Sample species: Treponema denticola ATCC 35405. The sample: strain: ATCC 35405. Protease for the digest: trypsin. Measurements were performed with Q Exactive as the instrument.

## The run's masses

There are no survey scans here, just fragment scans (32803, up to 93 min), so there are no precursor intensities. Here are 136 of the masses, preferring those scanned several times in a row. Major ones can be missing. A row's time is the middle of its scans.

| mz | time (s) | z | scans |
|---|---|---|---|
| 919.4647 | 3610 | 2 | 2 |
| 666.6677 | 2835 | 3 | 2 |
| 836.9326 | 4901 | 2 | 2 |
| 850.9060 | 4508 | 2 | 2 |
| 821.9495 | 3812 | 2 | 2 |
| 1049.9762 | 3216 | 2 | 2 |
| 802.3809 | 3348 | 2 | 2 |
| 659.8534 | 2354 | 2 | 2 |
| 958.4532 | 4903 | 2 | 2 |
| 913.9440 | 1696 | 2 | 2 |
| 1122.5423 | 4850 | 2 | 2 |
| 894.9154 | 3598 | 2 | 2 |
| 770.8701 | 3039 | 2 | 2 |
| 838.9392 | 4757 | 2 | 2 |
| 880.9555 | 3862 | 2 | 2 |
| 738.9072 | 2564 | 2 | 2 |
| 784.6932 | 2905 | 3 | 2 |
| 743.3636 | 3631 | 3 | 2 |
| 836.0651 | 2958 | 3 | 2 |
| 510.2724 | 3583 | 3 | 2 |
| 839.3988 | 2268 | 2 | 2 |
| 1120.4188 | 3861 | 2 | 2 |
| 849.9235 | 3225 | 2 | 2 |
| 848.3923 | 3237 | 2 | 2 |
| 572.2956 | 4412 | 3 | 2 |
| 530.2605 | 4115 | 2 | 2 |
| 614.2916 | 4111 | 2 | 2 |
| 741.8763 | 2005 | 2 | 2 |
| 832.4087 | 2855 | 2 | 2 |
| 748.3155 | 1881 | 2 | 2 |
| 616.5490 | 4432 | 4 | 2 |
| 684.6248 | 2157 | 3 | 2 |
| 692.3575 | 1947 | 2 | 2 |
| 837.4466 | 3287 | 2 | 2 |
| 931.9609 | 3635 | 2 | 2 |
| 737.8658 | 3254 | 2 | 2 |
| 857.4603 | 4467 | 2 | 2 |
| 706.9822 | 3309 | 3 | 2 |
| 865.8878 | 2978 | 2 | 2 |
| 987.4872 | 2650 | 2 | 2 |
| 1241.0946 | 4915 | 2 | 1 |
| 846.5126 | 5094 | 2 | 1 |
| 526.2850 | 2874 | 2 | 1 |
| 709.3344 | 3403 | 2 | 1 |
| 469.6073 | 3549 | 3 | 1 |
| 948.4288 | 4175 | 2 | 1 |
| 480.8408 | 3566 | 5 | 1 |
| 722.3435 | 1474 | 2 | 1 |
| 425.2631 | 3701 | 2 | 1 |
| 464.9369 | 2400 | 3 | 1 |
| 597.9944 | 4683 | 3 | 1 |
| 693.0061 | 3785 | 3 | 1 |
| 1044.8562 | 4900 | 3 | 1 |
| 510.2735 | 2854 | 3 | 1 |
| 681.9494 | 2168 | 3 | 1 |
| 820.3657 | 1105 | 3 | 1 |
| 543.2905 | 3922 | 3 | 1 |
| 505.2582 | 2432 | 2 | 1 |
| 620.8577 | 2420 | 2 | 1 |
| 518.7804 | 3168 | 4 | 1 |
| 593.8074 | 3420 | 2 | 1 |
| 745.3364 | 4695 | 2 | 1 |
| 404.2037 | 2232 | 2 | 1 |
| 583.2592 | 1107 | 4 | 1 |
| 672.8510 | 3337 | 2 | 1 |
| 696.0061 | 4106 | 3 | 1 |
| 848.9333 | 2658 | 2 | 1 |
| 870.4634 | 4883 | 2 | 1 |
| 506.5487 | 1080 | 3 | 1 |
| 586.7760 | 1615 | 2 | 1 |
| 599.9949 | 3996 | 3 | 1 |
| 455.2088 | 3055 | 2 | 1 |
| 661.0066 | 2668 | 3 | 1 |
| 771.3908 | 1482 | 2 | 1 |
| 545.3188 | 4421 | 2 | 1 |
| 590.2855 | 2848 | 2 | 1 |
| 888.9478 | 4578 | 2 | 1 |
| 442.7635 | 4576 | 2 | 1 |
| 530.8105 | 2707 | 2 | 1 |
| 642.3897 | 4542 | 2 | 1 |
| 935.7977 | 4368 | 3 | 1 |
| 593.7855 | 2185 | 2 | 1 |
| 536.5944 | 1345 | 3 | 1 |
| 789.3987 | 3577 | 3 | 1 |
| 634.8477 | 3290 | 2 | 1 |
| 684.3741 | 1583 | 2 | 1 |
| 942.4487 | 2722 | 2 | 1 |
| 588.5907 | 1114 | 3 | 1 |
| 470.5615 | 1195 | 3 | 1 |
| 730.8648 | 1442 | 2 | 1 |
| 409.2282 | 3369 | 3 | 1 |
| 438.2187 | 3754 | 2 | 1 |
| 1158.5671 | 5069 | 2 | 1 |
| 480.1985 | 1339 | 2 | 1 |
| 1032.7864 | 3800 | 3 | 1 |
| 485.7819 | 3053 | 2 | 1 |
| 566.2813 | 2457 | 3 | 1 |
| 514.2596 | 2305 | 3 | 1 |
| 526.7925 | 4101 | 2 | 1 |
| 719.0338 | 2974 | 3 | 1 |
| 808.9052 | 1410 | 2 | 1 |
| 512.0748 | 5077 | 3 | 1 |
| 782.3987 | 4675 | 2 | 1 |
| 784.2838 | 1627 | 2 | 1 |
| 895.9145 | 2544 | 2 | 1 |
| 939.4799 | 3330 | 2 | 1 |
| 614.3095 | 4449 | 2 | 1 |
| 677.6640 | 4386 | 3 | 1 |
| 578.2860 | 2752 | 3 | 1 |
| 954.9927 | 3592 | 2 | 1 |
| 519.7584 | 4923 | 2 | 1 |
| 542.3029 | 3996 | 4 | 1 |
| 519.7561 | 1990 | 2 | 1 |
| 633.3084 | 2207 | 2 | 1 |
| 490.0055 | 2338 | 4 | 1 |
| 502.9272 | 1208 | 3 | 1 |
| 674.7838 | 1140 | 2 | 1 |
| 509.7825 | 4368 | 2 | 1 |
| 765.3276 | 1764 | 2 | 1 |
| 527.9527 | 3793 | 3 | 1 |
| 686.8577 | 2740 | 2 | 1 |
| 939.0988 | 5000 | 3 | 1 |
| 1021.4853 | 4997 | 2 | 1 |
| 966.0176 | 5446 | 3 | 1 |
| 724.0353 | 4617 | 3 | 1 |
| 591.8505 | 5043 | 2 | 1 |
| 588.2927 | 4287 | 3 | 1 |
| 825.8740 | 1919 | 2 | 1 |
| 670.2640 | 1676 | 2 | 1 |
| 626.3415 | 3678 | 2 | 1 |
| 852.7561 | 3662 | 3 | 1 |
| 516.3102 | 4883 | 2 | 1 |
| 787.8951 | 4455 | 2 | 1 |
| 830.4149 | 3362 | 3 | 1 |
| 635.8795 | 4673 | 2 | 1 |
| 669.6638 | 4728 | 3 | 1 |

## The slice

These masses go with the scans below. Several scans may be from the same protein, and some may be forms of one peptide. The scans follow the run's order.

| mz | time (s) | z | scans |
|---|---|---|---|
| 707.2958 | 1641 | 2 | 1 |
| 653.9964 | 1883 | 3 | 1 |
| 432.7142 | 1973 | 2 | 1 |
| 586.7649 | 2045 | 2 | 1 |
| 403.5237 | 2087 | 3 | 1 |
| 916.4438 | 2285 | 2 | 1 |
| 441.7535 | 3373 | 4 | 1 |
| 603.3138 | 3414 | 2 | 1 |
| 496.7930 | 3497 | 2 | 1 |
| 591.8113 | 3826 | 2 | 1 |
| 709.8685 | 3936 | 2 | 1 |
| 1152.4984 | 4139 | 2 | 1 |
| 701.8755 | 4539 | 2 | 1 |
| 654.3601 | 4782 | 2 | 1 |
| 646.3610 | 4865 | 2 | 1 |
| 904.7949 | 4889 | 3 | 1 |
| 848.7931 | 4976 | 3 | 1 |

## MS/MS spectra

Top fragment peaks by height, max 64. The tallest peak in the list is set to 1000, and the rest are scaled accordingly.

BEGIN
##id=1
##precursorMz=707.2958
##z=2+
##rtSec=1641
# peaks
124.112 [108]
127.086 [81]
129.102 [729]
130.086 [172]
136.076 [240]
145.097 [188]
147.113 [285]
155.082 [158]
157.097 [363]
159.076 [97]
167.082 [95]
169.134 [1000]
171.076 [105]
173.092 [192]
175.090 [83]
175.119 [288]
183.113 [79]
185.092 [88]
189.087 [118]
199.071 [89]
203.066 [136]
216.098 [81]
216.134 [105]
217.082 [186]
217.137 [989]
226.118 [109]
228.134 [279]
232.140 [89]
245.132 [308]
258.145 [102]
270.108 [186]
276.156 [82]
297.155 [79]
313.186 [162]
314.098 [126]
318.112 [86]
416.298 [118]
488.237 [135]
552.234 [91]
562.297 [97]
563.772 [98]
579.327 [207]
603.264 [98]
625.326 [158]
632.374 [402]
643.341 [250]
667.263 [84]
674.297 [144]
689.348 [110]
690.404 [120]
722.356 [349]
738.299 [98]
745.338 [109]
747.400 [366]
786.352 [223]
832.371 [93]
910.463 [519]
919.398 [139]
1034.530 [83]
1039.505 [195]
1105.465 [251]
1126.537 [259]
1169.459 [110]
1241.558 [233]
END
Possible peptides:
  IMADSSAADM[Oxidation]EEK (secure, 99%)
Protein: Conserved domain protein (TDE_1460, Q73MP8)
Fragment annotation:
- 147.113: y1
- 276.156: y2
- 552.234: y4
- 667.263: y5
- 738.299: y6
- 1169.459: y11
- 245.132: b2
- 129.102: y1-H2O
- 130.086: y1-NH3
- 258.145: y2-H2O
- 488.237: y4-CH4SO
- 603.264: y5-CH4SO
- 674.297: y6-CH4SO
- 745.338: y7-CH4SO
- 832.371: y8-CH4SO
- 919.398: y9-CH4SO
- 1105.465: y11-CH4SO
- 217.137: a2

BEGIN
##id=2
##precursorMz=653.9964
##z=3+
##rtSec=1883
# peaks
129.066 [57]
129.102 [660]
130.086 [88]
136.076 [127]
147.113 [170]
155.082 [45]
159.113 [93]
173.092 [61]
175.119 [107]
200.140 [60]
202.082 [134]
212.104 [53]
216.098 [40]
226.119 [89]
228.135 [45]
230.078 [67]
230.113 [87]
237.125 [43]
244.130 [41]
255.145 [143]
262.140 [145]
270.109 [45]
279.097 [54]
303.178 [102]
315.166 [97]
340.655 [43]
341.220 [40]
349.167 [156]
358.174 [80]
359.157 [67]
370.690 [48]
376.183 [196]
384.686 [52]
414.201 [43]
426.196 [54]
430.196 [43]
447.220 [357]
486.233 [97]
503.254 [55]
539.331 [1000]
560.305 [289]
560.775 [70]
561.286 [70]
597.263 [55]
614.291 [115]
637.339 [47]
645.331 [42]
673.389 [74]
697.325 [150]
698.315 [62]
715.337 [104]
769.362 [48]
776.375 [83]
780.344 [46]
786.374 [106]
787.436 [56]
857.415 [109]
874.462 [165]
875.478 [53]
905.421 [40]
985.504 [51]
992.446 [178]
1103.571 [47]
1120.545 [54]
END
Possible peptides:
  KNDGAQTAATQSNIIANDK (secure, 99%)
Protein: Conserved domain protein (TDE_1460, Q73MP8)
Fragment annotation:
- 147.113: y1
- 262.140: y2
- 376.183: y3
- 447.220: y4
- 560.305: y5
- 673.389: y6
- 787.436: y7
- 874.462: y8
- 1103.571: y10
- 358.174: b3
- 486.233: b5
- 614.291: b6
- 715.337: b7
- 786.374: b8
- 857.415: b9
- 129.102: y1-H2O
- 130.086: y1-NH3
- 244.130: y2-H2O
- 359.157: y3-NH3
- 430.196: y4-NH3
- 985.504: y9-NH3
- 226.119: b2-NH3
- 597.263: b6-NH3
- 697.325: b7-H2O
- 698.315: b7-NH3
- 349.167: b7-H2O^2
- 384.686: b8-H2O^2
- 129.066: internal GA
- 155.082: internal TA-H2O
- 173.092: internal TA
- 200.140: internal NI-CO
- 202.082: internal SN
- 212.104: internal QT-H2O
- 216.098: internal QS
- 228.135: internal NI
- 230.078: internal ND
- 230.113: internal QT
- 315.166: internal SNI
- 341.220: internal NII
- 414.201: internal IAND

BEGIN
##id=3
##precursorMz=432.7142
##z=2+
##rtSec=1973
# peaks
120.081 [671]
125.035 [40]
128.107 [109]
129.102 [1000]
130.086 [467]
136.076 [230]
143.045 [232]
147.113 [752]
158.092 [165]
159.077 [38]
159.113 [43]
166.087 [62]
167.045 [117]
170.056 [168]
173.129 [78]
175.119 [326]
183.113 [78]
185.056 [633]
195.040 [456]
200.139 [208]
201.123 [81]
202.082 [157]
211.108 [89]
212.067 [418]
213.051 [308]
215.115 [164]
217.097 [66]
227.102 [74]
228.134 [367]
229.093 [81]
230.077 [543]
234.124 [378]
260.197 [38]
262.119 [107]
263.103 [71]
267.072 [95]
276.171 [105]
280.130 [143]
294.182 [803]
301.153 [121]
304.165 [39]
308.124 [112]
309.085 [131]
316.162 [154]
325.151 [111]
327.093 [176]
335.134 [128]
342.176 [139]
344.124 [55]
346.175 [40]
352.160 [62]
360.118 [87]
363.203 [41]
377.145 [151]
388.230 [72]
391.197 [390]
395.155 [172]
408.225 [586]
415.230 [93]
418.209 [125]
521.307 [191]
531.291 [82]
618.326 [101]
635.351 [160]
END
Possible peptides:
  DNNINFK (secure, 99%)
Protein: Protochlamydia outer membrane protein domain-containing protein (TDE_0981, Q73P18)
Fragment annotation:
- 147.113: y1
- 294.182: y2
- 408.225: y3
- 521.307: y4
- 635.351: y5
- 230.077: b2
- 344.124: b3
- 129.102: y1-H2O
- 130.086: y1-NH3
- 276.171: y2-H2O
- 391.197: y3-NH3
- 618.326: y5-NH3
- 212.067: b2-H2O
- 213.051: b2-NH3
- 327.093: b3-NH3
- 202.082: a2
- 200.139: internal NI-CO
- 228.134: internal NI
- 229.093: internal NN
- 234.124: internal NF-CO
- 262.119: internal NF
- 342.176: internal NNI
- 120.081: F immonium

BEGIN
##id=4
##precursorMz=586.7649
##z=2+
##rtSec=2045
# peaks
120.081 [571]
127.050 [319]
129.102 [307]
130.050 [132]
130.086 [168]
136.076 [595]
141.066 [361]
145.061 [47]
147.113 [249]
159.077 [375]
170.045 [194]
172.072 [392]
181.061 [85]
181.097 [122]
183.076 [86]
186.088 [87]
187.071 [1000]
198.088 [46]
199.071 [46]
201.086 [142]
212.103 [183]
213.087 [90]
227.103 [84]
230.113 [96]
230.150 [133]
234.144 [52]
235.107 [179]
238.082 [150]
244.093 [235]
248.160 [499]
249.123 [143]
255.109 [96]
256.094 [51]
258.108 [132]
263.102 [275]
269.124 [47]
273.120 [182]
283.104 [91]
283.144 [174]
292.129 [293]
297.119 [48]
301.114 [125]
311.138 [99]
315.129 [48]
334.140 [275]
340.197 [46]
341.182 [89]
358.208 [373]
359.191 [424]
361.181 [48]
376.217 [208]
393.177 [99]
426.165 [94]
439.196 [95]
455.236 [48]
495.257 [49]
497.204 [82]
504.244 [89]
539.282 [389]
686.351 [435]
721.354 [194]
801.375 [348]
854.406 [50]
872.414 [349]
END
Possible peptides:
  GGGEADFYQTK (secure, 99%)
Protein: Protochlamydia outer membrane protein domain-containing protein (TDE_0981, Q73P18)
Fragment annotation:
- 147.113: y1
- 248.160: y2
- 376.217: y3
- 539.282: y4
- 686.351: y5
- 801.375: y6
- 872.414: y7
- 172.072: b3
- 301.114: b4
- 129.102: y1-H2O
- 130.086: y1-NH3
- 230.150: y2-H2O
- 358.208: y3-H2O
- 359.191: y3-NH3
- 854.406: y7-H2O
- 283.104: b4-H2O
- 273.120: a4
- 159.077: internal GE-CO
- 183.076: internal EA-H2O
- 187.071: internal GE
- 201.086: internal EA
- 212.103: internal QT-H2O
- 230.113: internal QT
- 235.107: internal DF-CO
- 244.093: internal GGE
- 258.108: internal GEA
- 263.102: internal DF
- 283.144: internal FY-CO
- 292.129: internal YQ
- 311.138: internal FY
- 315.129: internal GGEA
- 334.140: internal ADF
- 393.177: internal YQT
- 426.165: internal DFY
- 439.196: internal FYQ
- 497.204: internal ADFY
- 120.081: F immonium
- 136.076: Y immonium

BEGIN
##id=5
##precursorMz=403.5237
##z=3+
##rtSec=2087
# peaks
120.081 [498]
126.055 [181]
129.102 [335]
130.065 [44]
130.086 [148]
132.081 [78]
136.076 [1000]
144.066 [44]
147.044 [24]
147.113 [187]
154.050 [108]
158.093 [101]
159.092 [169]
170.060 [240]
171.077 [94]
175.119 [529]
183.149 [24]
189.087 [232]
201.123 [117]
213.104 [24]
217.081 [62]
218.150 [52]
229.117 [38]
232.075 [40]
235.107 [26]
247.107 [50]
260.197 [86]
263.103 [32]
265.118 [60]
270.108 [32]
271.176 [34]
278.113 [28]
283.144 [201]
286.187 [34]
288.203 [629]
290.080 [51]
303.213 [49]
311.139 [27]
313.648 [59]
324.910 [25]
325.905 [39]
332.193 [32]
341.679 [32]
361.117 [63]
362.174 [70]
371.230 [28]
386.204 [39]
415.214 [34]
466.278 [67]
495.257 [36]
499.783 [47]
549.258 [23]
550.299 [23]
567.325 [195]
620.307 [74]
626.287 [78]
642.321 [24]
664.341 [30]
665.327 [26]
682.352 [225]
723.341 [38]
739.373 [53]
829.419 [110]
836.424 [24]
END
Possible peptides:
  SEYFDTYKR (secure, 99%)
Protein: Conserved domain protein (TDE_1460, Q73MP8)
Fragment annotation:
- 175.119: y1
- 303.213: y2
- 466.278: y3
- 567.325: y4
- 682.352: y5
- 341.679: y5^2
- 829.419: y6
- 415.214: y6^2
- 217.081: b2
- 158.093: y1-NH3
- 286.187: y2-NH3
- 550.299: y4-NH3
- 664.341: y5-H2O
- 665.327: y5-NH3
- 189.087: a2
- 235.107: internal FD-CO
- 247.107: internal TY-H2O
- 263.103: internal FD
- 265.118: internal TY
- 283.144: internal YF-CO
- 311.139: internal YF
- 120.081: F immonium
- 136.076: Y immonium

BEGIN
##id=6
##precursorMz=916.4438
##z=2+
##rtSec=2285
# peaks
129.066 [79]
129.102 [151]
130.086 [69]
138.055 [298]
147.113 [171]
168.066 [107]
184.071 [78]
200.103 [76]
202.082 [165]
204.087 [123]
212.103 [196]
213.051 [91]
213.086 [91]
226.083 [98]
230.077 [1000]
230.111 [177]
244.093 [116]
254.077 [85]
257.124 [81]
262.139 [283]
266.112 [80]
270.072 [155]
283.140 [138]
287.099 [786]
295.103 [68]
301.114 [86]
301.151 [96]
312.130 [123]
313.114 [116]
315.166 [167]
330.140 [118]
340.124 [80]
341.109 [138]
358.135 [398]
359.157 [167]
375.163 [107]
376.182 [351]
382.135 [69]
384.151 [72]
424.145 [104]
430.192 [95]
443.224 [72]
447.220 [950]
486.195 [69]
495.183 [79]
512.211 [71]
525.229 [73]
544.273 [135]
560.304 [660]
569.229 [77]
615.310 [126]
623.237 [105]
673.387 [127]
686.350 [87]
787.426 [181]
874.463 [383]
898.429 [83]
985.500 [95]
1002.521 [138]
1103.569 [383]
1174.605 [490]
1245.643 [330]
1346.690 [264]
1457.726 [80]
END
Compared with scan 2, this peptide measures about 128.09 Da lighter. Shared peaks include scan 2's y2, y3, y4, y5, y6, y7, y8 and y10. Shifted by that mass: scan 2's b3 to 230.077 (b2 here), b5 to 358.135 (b4 here), b6 to 486.195 (b5 here).
Possible peptides:
  NDGAQTAATQSNIIANDK (secure, 99%)
Protein: Conserved domain protein (TDE_1460, Q73MP8)
Fragment annotation:
- 147.113: y1
- 262.139: y2
- 376.182: y3
- 447.220: y4
- 560.304: y5
- 673.387: y6
- 787.426: y7
- 874.463: y8
- 1002.521: y9
- 1103.569: y10
- 1174.605: y11
- 1245.643: y12
- 1346.690: y13
- 230.077: b2
- 287.099: b3
- 358.135: b4
- 486.195: b5
- 129.102: y1-H2O
- 130.086: y1-NH3
- 359.157: y3-NH3
- 430.192: y4-NH3
- 985.500: y9-NH3
- 1457.726: y14-NH3
- 213.051: b2-NH3
- 270.072: b3-NH3
- 340.124: b4-H2O
- 341.109: b4-NH3
- 569.229: b6-H2O
- 202.082: a2
- 330.140: a4
- 129.066: internal GA
- 200.103: internal AQ
- 212.103: internal QT-H2O
- 230.111: internal QT
- 244.093: internal DGA
- 257.124: internal GAQ
- 283.140: internal AQT-H2O
- 301.114: internal AND
- 301.151: internal AQT
- 315.166: internal SNI
- 443.224: internal QSNI

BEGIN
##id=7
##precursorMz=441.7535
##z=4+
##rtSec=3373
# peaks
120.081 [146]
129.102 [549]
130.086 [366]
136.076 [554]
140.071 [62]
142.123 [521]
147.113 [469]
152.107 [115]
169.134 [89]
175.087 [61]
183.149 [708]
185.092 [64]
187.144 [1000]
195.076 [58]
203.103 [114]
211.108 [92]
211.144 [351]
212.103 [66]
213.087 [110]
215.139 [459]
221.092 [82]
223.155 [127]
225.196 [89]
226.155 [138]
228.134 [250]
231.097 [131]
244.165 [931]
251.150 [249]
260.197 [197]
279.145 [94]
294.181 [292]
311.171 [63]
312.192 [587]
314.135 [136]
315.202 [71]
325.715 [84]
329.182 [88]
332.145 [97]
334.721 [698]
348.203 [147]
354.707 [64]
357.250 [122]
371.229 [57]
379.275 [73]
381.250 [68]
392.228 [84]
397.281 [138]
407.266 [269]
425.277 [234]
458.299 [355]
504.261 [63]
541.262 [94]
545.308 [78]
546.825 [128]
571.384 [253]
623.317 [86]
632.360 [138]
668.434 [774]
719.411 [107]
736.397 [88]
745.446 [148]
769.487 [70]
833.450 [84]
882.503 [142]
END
Possible peptides:
  VQTETLPIHLKDEIK (secure, 99%)
Protein: Conserved domain protein (TDE_1460, Q73MP8)
Fragment annotation:
- 147.113: y1
- 260.197: y2
- 504.261: y4
- 632.360: y5
- 745.446: y6
- 546.825: y9^2
- 228.134: b2
- 329.182: b3
- 129.102: y1-H2O
- 130.086: y1-NH3
- 371.229: y3-H2O
- 211.108: b2-NH3
- 311.171: b3-H2O
- 541.262: b5-H2O
- 882.503: parent^2

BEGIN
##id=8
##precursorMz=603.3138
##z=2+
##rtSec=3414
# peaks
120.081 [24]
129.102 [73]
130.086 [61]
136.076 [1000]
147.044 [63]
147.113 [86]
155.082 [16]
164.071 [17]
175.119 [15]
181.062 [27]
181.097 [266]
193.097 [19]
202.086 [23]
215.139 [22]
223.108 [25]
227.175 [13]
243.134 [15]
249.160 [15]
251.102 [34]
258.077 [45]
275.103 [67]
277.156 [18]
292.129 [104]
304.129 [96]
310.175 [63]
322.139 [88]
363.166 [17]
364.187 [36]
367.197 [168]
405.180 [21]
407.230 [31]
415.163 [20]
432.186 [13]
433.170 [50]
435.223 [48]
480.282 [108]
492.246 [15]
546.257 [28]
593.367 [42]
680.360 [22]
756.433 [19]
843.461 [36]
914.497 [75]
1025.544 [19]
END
Possible peptides:
  YQASYLIGYK (secure, 99%)
Protein: Protochlamydia outer membrane protein domain-containing protein (TDE_0981, Q73P18)
Fragment annotation:
- 147.113: y1
- 310.175: y2
- 367.197: y3
- 480.282: y4
- 593.367: y5
- 756.433: y6
- 843.461: y7
- 914.497: y8
- 292.129: b2
- 363.166: b3
- 129.102: y1-H2O
- 130.086: y1-NH3
- 275.103: b2-NH3
- 432.186: b4-H2O
- 433.170: b4-NH3
- 223.108: internal SY-CO
- 227.175: internal LI
- 249.160: internal YL-CO
- 251.102: internal SY
- 277.156: internal YL
- 304.129: internal ASY-H2O
- 322.139: internal ASY
- 364.187: internal SYL
- 435.223: internal ASYL
- 136.076: Y immonium

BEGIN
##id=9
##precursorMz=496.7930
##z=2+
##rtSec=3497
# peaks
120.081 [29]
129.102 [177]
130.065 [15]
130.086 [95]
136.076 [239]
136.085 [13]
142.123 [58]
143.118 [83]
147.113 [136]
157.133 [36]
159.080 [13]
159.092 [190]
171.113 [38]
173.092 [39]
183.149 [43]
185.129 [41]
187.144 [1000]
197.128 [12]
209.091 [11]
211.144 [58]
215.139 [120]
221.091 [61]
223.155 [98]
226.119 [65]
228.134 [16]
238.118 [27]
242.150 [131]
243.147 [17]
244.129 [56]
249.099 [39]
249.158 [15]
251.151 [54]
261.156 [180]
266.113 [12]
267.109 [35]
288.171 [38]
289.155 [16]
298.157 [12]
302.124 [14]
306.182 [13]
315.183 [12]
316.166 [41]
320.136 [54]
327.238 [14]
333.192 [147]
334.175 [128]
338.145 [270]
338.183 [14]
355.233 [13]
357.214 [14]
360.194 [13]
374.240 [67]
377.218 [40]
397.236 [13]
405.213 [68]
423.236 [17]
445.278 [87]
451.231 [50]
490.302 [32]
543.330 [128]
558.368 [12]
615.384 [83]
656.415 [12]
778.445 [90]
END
Possible peptides:
  TLYGLALNK (secure, 99%)
Protein: Protochlamydia outer membrane protein domain-containing protein (TDE_0981, Q73P18)
Fragment annotation:
- 147.113: y1
- 261.156: y2
- 374.240: y3
- 445.278: y4
- 615.384: y6
- 778.445: y7
- 215.139: b2
- 129.102: y1-H2O
- 130.086: y1-NH3
- 243.147: y2-H2O
- 244.129: y2-NH3
- 357.214: y3-NH3
- 197.128: b2-H2O
- 360.194: b3-H2O
- 187.144: a2
- 143.118: internal GL-CO
- 157.133: internal LA-CO
- 171.113: internal GL
- 185.129: internal LA
- 221.091: internal YG
- 228.134: internal LN
- 242.150: internal GLA
- 334.175: internal LYG
- 355.233: internal GLAL
- 405.213: internal YGLA
- 136.076: Y immonium

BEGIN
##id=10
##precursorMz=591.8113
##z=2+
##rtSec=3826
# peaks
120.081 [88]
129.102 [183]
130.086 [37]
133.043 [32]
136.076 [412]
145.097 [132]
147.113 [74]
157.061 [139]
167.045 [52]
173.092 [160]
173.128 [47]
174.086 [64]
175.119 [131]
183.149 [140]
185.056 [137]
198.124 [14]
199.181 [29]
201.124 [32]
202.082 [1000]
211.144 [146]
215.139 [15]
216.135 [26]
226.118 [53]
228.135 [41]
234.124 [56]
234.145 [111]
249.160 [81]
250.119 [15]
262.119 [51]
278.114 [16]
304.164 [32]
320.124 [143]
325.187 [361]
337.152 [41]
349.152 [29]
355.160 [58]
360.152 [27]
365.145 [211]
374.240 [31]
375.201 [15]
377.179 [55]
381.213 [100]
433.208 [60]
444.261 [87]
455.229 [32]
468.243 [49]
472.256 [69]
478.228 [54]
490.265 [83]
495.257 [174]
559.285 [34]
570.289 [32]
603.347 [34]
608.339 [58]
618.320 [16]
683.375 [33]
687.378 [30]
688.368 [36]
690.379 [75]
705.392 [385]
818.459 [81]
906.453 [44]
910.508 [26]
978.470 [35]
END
Possible peptides:
  SNYIPLNFSK (secure, 99%)
Protein: Protochlamydia outer membrane protein domain-containing protein (TDE_0981, Q73P18)
Fragment annotation:
- 147.113: y1
- 234.145: y2
- 381.213: y3
- 495.257: y4
- 608.339: y5
- 705.392: y6
- 202.082: b2
- 365.145: b3
- 478.228: b4
- 688.368: b6
- 129.102: y1-H2O
- 130.086: y1-NH3
- 216.135: y2-H2O
- 687.378: y6-H2O
- 185.056: b2-NH3
- 174.086: a2
- 337.152: a3
- 183.149: internal IP-CO
- 211.144: internal IP
- 228.135: internal LN
- 234.124: internal NF-CO
- 250.119: internal NY-CO
- 262.119: internal NF
- 278.114: internal NY
- 325.187: internal PLN
- 349.152: internal NFS
- 375.201: internal LNF
- 472.256: internal PLNF
- 559.285: internal PLNFS
- 120.081: F immonium
- 136.076: Y immonium

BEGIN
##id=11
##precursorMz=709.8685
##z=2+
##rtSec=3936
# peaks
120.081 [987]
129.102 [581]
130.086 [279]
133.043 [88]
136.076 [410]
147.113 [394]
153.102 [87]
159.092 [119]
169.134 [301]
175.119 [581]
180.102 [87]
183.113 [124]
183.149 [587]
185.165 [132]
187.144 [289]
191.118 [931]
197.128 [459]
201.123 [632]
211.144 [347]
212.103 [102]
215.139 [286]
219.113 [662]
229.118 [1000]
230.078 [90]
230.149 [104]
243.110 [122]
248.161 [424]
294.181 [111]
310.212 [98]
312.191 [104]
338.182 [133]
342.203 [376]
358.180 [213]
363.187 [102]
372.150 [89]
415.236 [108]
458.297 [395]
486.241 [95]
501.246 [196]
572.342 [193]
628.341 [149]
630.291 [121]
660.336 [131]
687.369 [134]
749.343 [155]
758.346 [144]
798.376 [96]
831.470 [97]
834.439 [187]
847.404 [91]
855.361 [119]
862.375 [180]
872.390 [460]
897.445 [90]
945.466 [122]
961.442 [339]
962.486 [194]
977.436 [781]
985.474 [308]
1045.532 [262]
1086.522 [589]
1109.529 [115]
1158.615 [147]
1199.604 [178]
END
Possible peptides:
  VPLM[Oxidation]QFDNPLTK (secure, 99%)
Protein: Protochlamydia outer membrane protein domain-containing protein (TDE_0981, Q73P18)
Fragment annotation:
- 147.113: y1
- 248.161: y2
- 458.297: y4
- 572.342: y5
- 687.369: y6
- 834.439: y7
- 962.486: y8
- 1109.529: y9
- 660.336: y11^2
- 197.128: b2
- 310.212: b3
- 847.404: b7
- 961.442: b8
- 129.102: y1-H2O
- 130.086: y1-NH3
- 230.149: y2-H2O
- 945.466: y8-NH3
- 1045.532: y9-CH4SO
- 1158.615: y10-CH4SO
- 628.341: y11-CH4SO^2
- 897.445: b8-CH4SO
- 169.134: a2
- 294.181: internal PLT-H2O
- 312.191: internal PLT
- 358.180: internal PLM[Oxidation]
- 486.241: internal PLM[Oxidation]Q
- 120.081: F immonium

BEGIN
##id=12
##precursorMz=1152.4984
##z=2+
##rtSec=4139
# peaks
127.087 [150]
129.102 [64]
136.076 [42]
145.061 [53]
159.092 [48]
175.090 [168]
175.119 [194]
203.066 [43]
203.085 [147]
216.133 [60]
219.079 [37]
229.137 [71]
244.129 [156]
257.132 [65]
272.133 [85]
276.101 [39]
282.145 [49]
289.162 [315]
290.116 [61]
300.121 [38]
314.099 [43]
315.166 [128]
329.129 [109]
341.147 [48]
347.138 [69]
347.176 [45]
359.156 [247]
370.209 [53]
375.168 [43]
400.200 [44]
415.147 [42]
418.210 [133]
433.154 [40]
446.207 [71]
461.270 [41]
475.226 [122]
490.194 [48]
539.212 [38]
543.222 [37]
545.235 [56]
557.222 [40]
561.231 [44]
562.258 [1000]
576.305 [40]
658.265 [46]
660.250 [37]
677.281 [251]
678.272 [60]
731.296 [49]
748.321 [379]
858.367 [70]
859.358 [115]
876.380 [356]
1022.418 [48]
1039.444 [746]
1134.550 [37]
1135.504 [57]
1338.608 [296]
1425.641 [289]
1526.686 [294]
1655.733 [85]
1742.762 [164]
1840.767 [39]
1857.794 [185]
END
Possible peptides:
  AMSGVDSETSWLYQADSGENR via the M+1 peak (secure, 99%)
Protein: Protochlamydia outer membrane protein domain-containing protein (TDE_0981, Q73P18)
Fragment annotation:
- 175.119: y1
- 289.162: y2
- 475.226: y4
- 562.258: y5
- 677.281: y6
- 748.321: y7
- 876.380: y8
- 1039.444: y9
- 1338.608: y11
- 1425.641: y12
- 1526.686: y13
- 1655.733: y14
- 1742.762: y15
- 1857.794: y16
- 203.085: b2
- 290.116: b3
- 347.138: b4
- 446.207: b5
- 561.231: b6
- 272.133: y2-NH3
- 545.235: y5-NH3
- 731.296: y7-NH3
- 858.367: y8-H2O
- 859.358: y8-NH3
- 1022.418: y9-NH3
- 1135.504: y10-NH3
- 1840.767: y16-NH3
- 329.129: b4-H2O
- 543.222: b6-H2O
- 175.090: a2
- 418.210: a5
- 145.061: internal SG
- 203.066: internal DS
- 219.079: internal MS
- 244.129: internal SGV
- 276.101: internal MSG
- 359.156: internal SGVD
- 375.168: internal TSW
- 433.154: internal DSET
- 136.076: Y immonium
- 159.092: W immonium

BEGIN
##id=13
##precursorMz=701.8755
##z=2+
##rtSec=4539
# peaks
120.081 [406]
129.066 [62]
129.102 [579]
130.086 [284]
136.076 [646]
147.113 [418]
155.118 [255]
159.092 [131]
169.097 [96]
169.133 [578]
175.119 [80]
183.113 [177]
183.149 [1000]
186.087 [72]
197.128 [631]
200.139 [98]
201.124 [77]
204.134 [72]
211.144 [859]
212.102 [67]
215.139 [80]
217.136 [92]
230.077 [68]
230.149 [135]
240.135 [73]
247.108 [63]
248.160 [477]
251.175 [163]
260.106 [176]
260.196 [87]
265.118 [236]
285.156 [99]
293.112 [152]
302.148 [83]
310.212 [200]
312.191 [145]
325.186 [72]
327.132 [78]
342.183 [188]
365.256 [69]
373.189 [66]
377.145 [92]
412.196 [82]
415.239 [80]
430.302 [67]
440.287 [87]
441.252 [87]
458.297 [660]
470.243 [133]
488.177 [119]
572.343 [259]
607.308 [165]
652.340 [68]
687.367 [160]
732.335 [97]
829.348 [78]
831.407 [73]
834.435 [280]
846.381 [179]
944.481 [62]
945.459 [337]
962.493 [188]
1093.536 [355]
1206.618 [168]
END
Relative to scan 11, this peptide measures about 15.99 Da lighter. Shared peaks include that scan's b3, y1, y2, y4, y5, y6, y7 and y8. Moved by the same mass, divided by the ion's charge: scan 11's b7 to 831.407, y9 to 1093.536, y11^2 to 652.340.
Possible peptides:
  VPLMQFDNPLTK (secure, 99%)
Protein: Protochlamydia outer membrane protein domain-containing protein (TDE_0981, Q73P18)
Fragment annotation:
- 147.113: y1
- 248.160: y2
- 458.297: y4
- 572.343: y5
- 687.367: y6
- 834.435: y7
- 962.493: y8
- 1093.536: y9
- 1206.618: y10
- 652.340: y11^2
- 197.128: b2
- 310.212: b3
- 441.252: b4
- 831.407: b7
- 129.102: y1-H2O
- 130.086: y1-NH3
- 230.149: y2-H2O
- 440.287: y4-H2O
- 944.481: y8-H2O
- 169.133: a2
- 183.149: internal PL-CO
- 211.144: internal PL
- 212.102: internal NP
- 215.139: internal LT
- 230.077: internal DN
- 260.106: internal MQ
- 312.191: internal PLT
- 325.186: internal NPL
- 327.132: internal DNP
- 342.183: internal PLM
- 373.189: internal LMQ
- 377.145: internal FDN
- 470.243: internal PLMQ
- 732.335: internal PLMQFD
- 120.081: F immonium

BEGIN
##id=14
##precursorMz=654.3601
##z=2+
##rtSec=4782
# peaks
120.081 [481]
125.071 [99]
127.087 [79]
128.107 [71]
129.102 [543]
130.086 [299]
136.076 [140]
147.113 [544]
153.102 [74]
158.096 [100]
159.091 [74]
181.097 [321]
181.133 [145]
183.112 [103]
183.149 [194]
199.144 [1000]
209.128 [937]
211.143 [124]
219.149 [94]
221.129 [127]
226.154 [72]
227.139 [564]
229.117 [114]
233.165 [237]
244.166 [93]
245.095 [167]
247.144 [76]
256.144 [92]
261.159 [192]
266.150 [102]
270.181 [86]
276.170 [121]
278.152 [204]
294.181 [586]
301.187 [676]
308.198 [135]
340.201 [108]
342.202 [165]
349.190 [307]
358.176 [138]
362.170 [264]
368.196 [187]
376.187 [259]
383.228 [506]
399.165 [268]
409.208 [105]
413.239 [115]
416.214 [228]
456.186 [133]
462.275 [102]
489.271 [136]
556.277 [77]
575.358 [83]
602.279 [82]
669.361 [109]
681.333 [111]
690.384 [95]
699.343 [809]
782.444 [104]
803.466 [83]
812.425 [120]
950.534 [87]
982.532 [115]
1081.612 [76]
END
Possible peptides:
  M[Oxidation]PIFLDLIAMK (secure, 99%)
Protein: Protochlamydia outer membrane protein domain-containing protein (TDE_0981, Q73P18)
Fragment annotation:
- 147.113: y1
- 278.152: y2
- 349.190: y3
- 462.275: y4
- 575.358: y5
- 690.384: y6
- 803.466: y7
- 950.534: y8
- 245.095: b2
- 358.176: b3
- 129.102: y1-H2O
- 130.086: y1-NH3
- 181.097: b2-CH4SO
- 294.181: b3-CH4SO
- 669.361: b6-CH4SO
- 782.444: b7-CH4SO
- 120.081: F immonium

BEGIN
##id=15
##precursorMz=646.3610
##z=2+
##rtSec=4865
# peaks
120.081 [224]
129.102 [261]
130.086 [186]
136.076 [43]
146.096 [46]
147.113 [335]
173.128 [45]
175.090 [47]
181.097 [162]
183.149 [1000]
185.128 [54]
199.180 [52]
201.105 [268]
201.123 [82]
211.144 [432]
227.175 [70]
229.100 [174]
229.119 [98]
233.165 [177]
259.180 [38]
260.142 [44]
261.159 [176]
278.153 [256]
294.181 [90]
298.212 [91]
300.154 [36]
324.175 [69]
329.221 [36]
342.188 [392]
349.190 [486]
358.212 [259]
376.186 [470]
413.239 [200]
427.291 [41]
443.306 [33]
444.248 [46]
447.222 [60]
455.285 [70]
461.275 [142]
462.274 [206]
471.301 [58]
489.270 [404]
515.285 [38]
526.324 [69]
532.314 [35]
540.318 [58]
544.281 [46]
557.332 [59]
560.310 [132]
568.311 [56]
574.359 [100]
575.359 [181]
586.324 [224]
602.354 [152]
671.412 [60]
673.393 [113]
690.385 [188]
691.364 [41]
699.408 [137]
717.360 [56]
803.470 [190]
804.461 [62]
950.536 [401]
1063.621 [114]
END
Relative to scan 14, the neutral mass is about 16.00 Da lighter. The peaks in common include scan 14's y1, y2, y3, y4, y5, y6, y7 and y8. Moved by the same mass: scan 14's b2 to 229.100.
Possible peptides:
  MPIFLDLIAMK (secure, 99%)
Protein: Protochlamydia outer membrane protein domain-containing protein (TDE_0981, Q73P18)
Fragment annotation:
- 147.113: y1
- 278.153: y2
- 349.190: y3
- 462.274: y4
- 575.359: y5
- 690.385: y6
- 803.470: y7
- 950.536: y8
- 1063.621: y9
- 532.314: y9^2
- 229.100: b2
- 342.188: b3
- 717.360: b6
- 129.102: y1-H2O
- 130.086: y1-NH3
- 260.142: y2-H2O
- 324.175: b3-H2O
- 201.105: a2
- 298.212: internal LIA
- 358.212: internal PIF
- 376.186: internal FLD
- 413.239: internal DLIA
- 455.285: internal LDLI
- 489.270: internal IFLD
- 586.324: internal PIFLD
- 699.408: internal PIFLDL
- 120.081: F immonium

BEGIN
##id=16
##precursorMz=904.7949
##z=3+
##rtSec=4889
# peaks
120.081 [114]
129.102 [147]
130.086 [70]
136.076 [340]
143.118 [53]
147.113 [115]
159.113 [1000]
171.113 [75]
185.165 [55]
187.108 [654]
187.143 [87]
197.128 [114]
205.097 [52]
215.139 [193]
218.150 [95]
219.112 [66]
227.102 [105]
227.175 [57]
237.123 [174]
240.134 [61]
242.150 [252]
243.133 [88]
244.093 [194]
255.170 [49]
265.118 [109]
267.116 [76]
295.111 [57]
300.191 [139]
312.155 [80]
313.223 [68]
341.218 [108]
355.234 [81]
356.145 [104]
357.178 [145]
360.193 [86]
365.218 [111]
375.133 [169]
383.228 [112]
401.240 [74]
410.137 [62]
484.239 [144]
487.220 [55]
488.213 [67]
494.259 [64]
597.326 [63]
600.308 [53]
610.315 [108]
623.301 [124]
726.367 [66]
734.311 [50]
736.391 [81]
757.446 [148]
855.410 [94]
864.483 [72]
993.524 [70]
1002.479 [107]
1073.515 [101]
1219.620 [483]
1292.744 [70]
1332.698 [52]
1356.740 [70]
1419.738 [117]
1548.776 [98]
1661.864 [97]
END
Possible peptides:
  SVLTYMDQLLESLPEEKIEEFAK (secure, 99%)
Protein: Conserved domain protein (TDE_1460, Q73MP8)
Fragment annotation:
- 147.113: y1
- 218.150: y2
- 365.218: y3
- 494.259: y4
- 623.301: y5
- 312.155: y5^2
- 736.391: y6
- 864.483: y7
- 993.524: y8
- 1219.620: y10
- 610.315: y10^2
- 1332.698: y11
- 1419.738: y12
- 1548.776: y13
- 1661.864: y14
- 187.108: b2
- 300.191: b3
- 401.240: b4
- 129.102: y1-H2O
- 130.086: y1-NH3
- 383.228: b4-H2O
- 159.113: a2
- 187.143: internal LT-CO
- 197.128: internal LT-H2O
- 215.139: internal LT
- 219.112: internal FA
- 227.102: internal PE
- 227.175: internal LL
- 237.123: internal TY-CO
- 242.150: internal QL
- 243.133: internal LE
- 244.093: internal DQ
- 265.118: internal TY
- 267.116: internal YM-CO
- 295.111: internal YM
- 355.234: internal QLL
- 356.145: internal PEE
- 357.178: internal DQL
- 375.133: internal MDQ
- 410.137: internal YMD
- 484.239: internal PEEK
- 488.213: internal MDQL
- 597.326: internal PEEKI
- 726.367: internal PEEKIE
- 120.081: F immonium
- 136.076: Y immonium

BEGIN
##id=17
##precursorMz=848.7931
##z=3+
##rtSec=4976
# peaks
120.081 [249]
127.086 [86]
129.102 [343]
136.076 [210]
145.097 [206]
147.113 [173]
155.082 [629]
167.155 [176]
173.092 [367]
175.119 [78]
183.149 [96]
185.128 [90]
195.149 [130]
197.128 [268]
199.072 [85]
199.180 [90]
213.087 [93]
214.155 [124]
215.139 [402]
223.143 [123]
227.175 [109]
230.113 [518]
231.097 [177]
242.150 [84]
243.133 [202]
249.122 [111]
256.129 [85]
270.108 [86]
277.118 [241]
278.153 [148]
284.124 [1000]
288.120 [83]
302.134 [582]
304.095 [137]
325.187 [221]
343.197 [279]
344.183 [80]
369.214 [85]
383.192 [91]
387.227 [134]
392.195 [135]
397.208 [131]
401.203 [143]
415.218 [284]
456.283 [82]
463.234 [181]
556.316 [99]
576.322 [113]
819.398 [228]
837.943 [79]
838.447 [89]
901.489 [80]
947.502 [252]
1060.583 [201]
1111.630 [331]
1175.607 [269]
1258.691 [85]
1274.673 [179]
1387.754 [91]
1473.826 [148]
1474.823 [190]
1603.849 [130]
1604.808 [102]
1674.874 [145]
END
Possible peptides:
  ATEILTQIASELVDIKNELANMK (secure, 99%)
Protein: Conserved domain protein (TDE_1460, Q73MP8)
Fragment annotation:
- 147.113: y1
- 278.153: y2
- 392.195: y3
- 463.234: y4
- 576.322: y5
- 819.398: y7
- 947.502: y8
- 1060.583: y9
- 1175.607: y10
- 1274.673: y11
- 1387.754: y12
- 1603.849: y14
- 1674.874: y15
- 837.943: y15^2
- 173.092: b2
- 302.134: b3
- 415.218: b4
- 129.102: y1-H2O
- 344.183: y6-H2O^2
- 401.203: y7-H2O^2
- 155.082: b2-H2O
- 284.124: b3-H2O
- 397.208: b4-H2O
- 145.097: a2
- 185.128: internal IA
- 197.128: internal LT-H2O
- 199.180: internal IL-CO
- 213.087: internal TE-H2O
- 214.155: internal QI-CO
- 215.139: internal LT
- 227.175: internal IL
- 230.113: internal TQ
- 231.097: internal TE
- 242.150: internal QI
- 243.133: internal EI
- 270.108: internal ASE-H2O
- 288.120: internal ASE
- 325.187: internal LTQ-H2O
- 343.197: internal LTQ
- 456.283: internal ILTQ
- 838.447: y15^2+i

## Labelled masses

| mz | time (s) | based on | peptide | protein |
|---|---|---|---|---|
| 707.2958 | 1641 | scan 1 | IMADSSAADM[Oxidation]EEK | Conserved domain protein (Q73MP8) |
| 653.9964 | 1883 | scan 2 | KNDGAQTAATQSNIIANDK | Conserved domain protein (Q73MP8) |
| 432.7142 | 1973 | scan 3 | DNNINFK | Protochlamydia outer membrane protein domain-containing protein (Q73P18) |
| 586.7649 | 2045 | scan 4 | GGGEADFYQTK | Protochlamydia outer membrane protein domain-containing protein (Q73P18) |
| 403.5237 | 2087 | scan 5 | SEYFDTYKR | Conserved domain protein (Q73MP8) |
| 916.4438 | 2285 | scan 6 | NDGAQTAATQSNIIANDK | Conserved domain protein (Q73MP8) |
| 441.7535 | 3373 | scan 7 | VQTETLPIHLKDEIK | Conserved domain protein (Q73MP8) |
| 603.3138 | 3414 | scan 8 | YQASYLIGYK | Protochlamydia outer membrane protein domain-containing protein (Q73P18) |
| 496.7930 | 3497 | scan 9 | TLYGLALNK | Protochlamydia outer membrane protein domain-containing protein (Q73P18) |
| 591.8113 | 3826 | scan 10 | SNYIPLNFSK | Protochlamydia outer membrane protein domain-containing protein (Q73P18) |
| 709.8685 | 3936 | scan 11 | VPLM[Oxidation]QFDNPLTK | Protochlamydia outer membrane protein domain-containing protein (Q73P18) |
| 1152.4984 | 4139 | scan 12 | AMSGVDSETSWLYQADSGENR via the M+1 peak | Protochlamydia outer membrane protein domain-containing protein (Q73P18) |
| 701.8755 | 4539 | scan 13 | VPLMQFDNPLTK | Protochlamydia outer membrane protein domain-containing protein (Q73P18) |
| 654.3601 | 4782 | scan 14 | M[Oxidation]PIFLDLIAMK | Protochlamydia outer membrane protein domain-containing protein (Q73P18) |
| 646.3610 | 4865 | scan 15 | MPIFLDLIAMK | Protochlamydia outer membrane protein domain-containing protein (Q73P18) |
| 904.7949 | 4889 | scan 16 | SVLTYMDQLLESLPEEKIEEFAK | Conserved domain protein (Q73MP8) |
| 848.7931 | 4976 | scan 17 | ATEILTQIASELVDIKNELANMK | Conserved domain protein (Q73MP8) |

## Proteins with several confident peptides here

- Scans 1, 2, 5, 6, 7, 16 and 17: 7 peptides of Conserved domain protein (TDE_1460, Q73MP8). These scans cover residues 363-375, 445-486 and 740-786 of its 794 residues.
- Scans 3, 4, 8, 9, 10, 11, 12, 13, 14 and 15: 8 peptides of Protochlamydia outer membrane protein domain-containing protein (TDE_0981, Q73P18). These scans cover residues 64-82, 122-130, 136-145, 183-203, 208-228 and 284-294 of its 319 residues.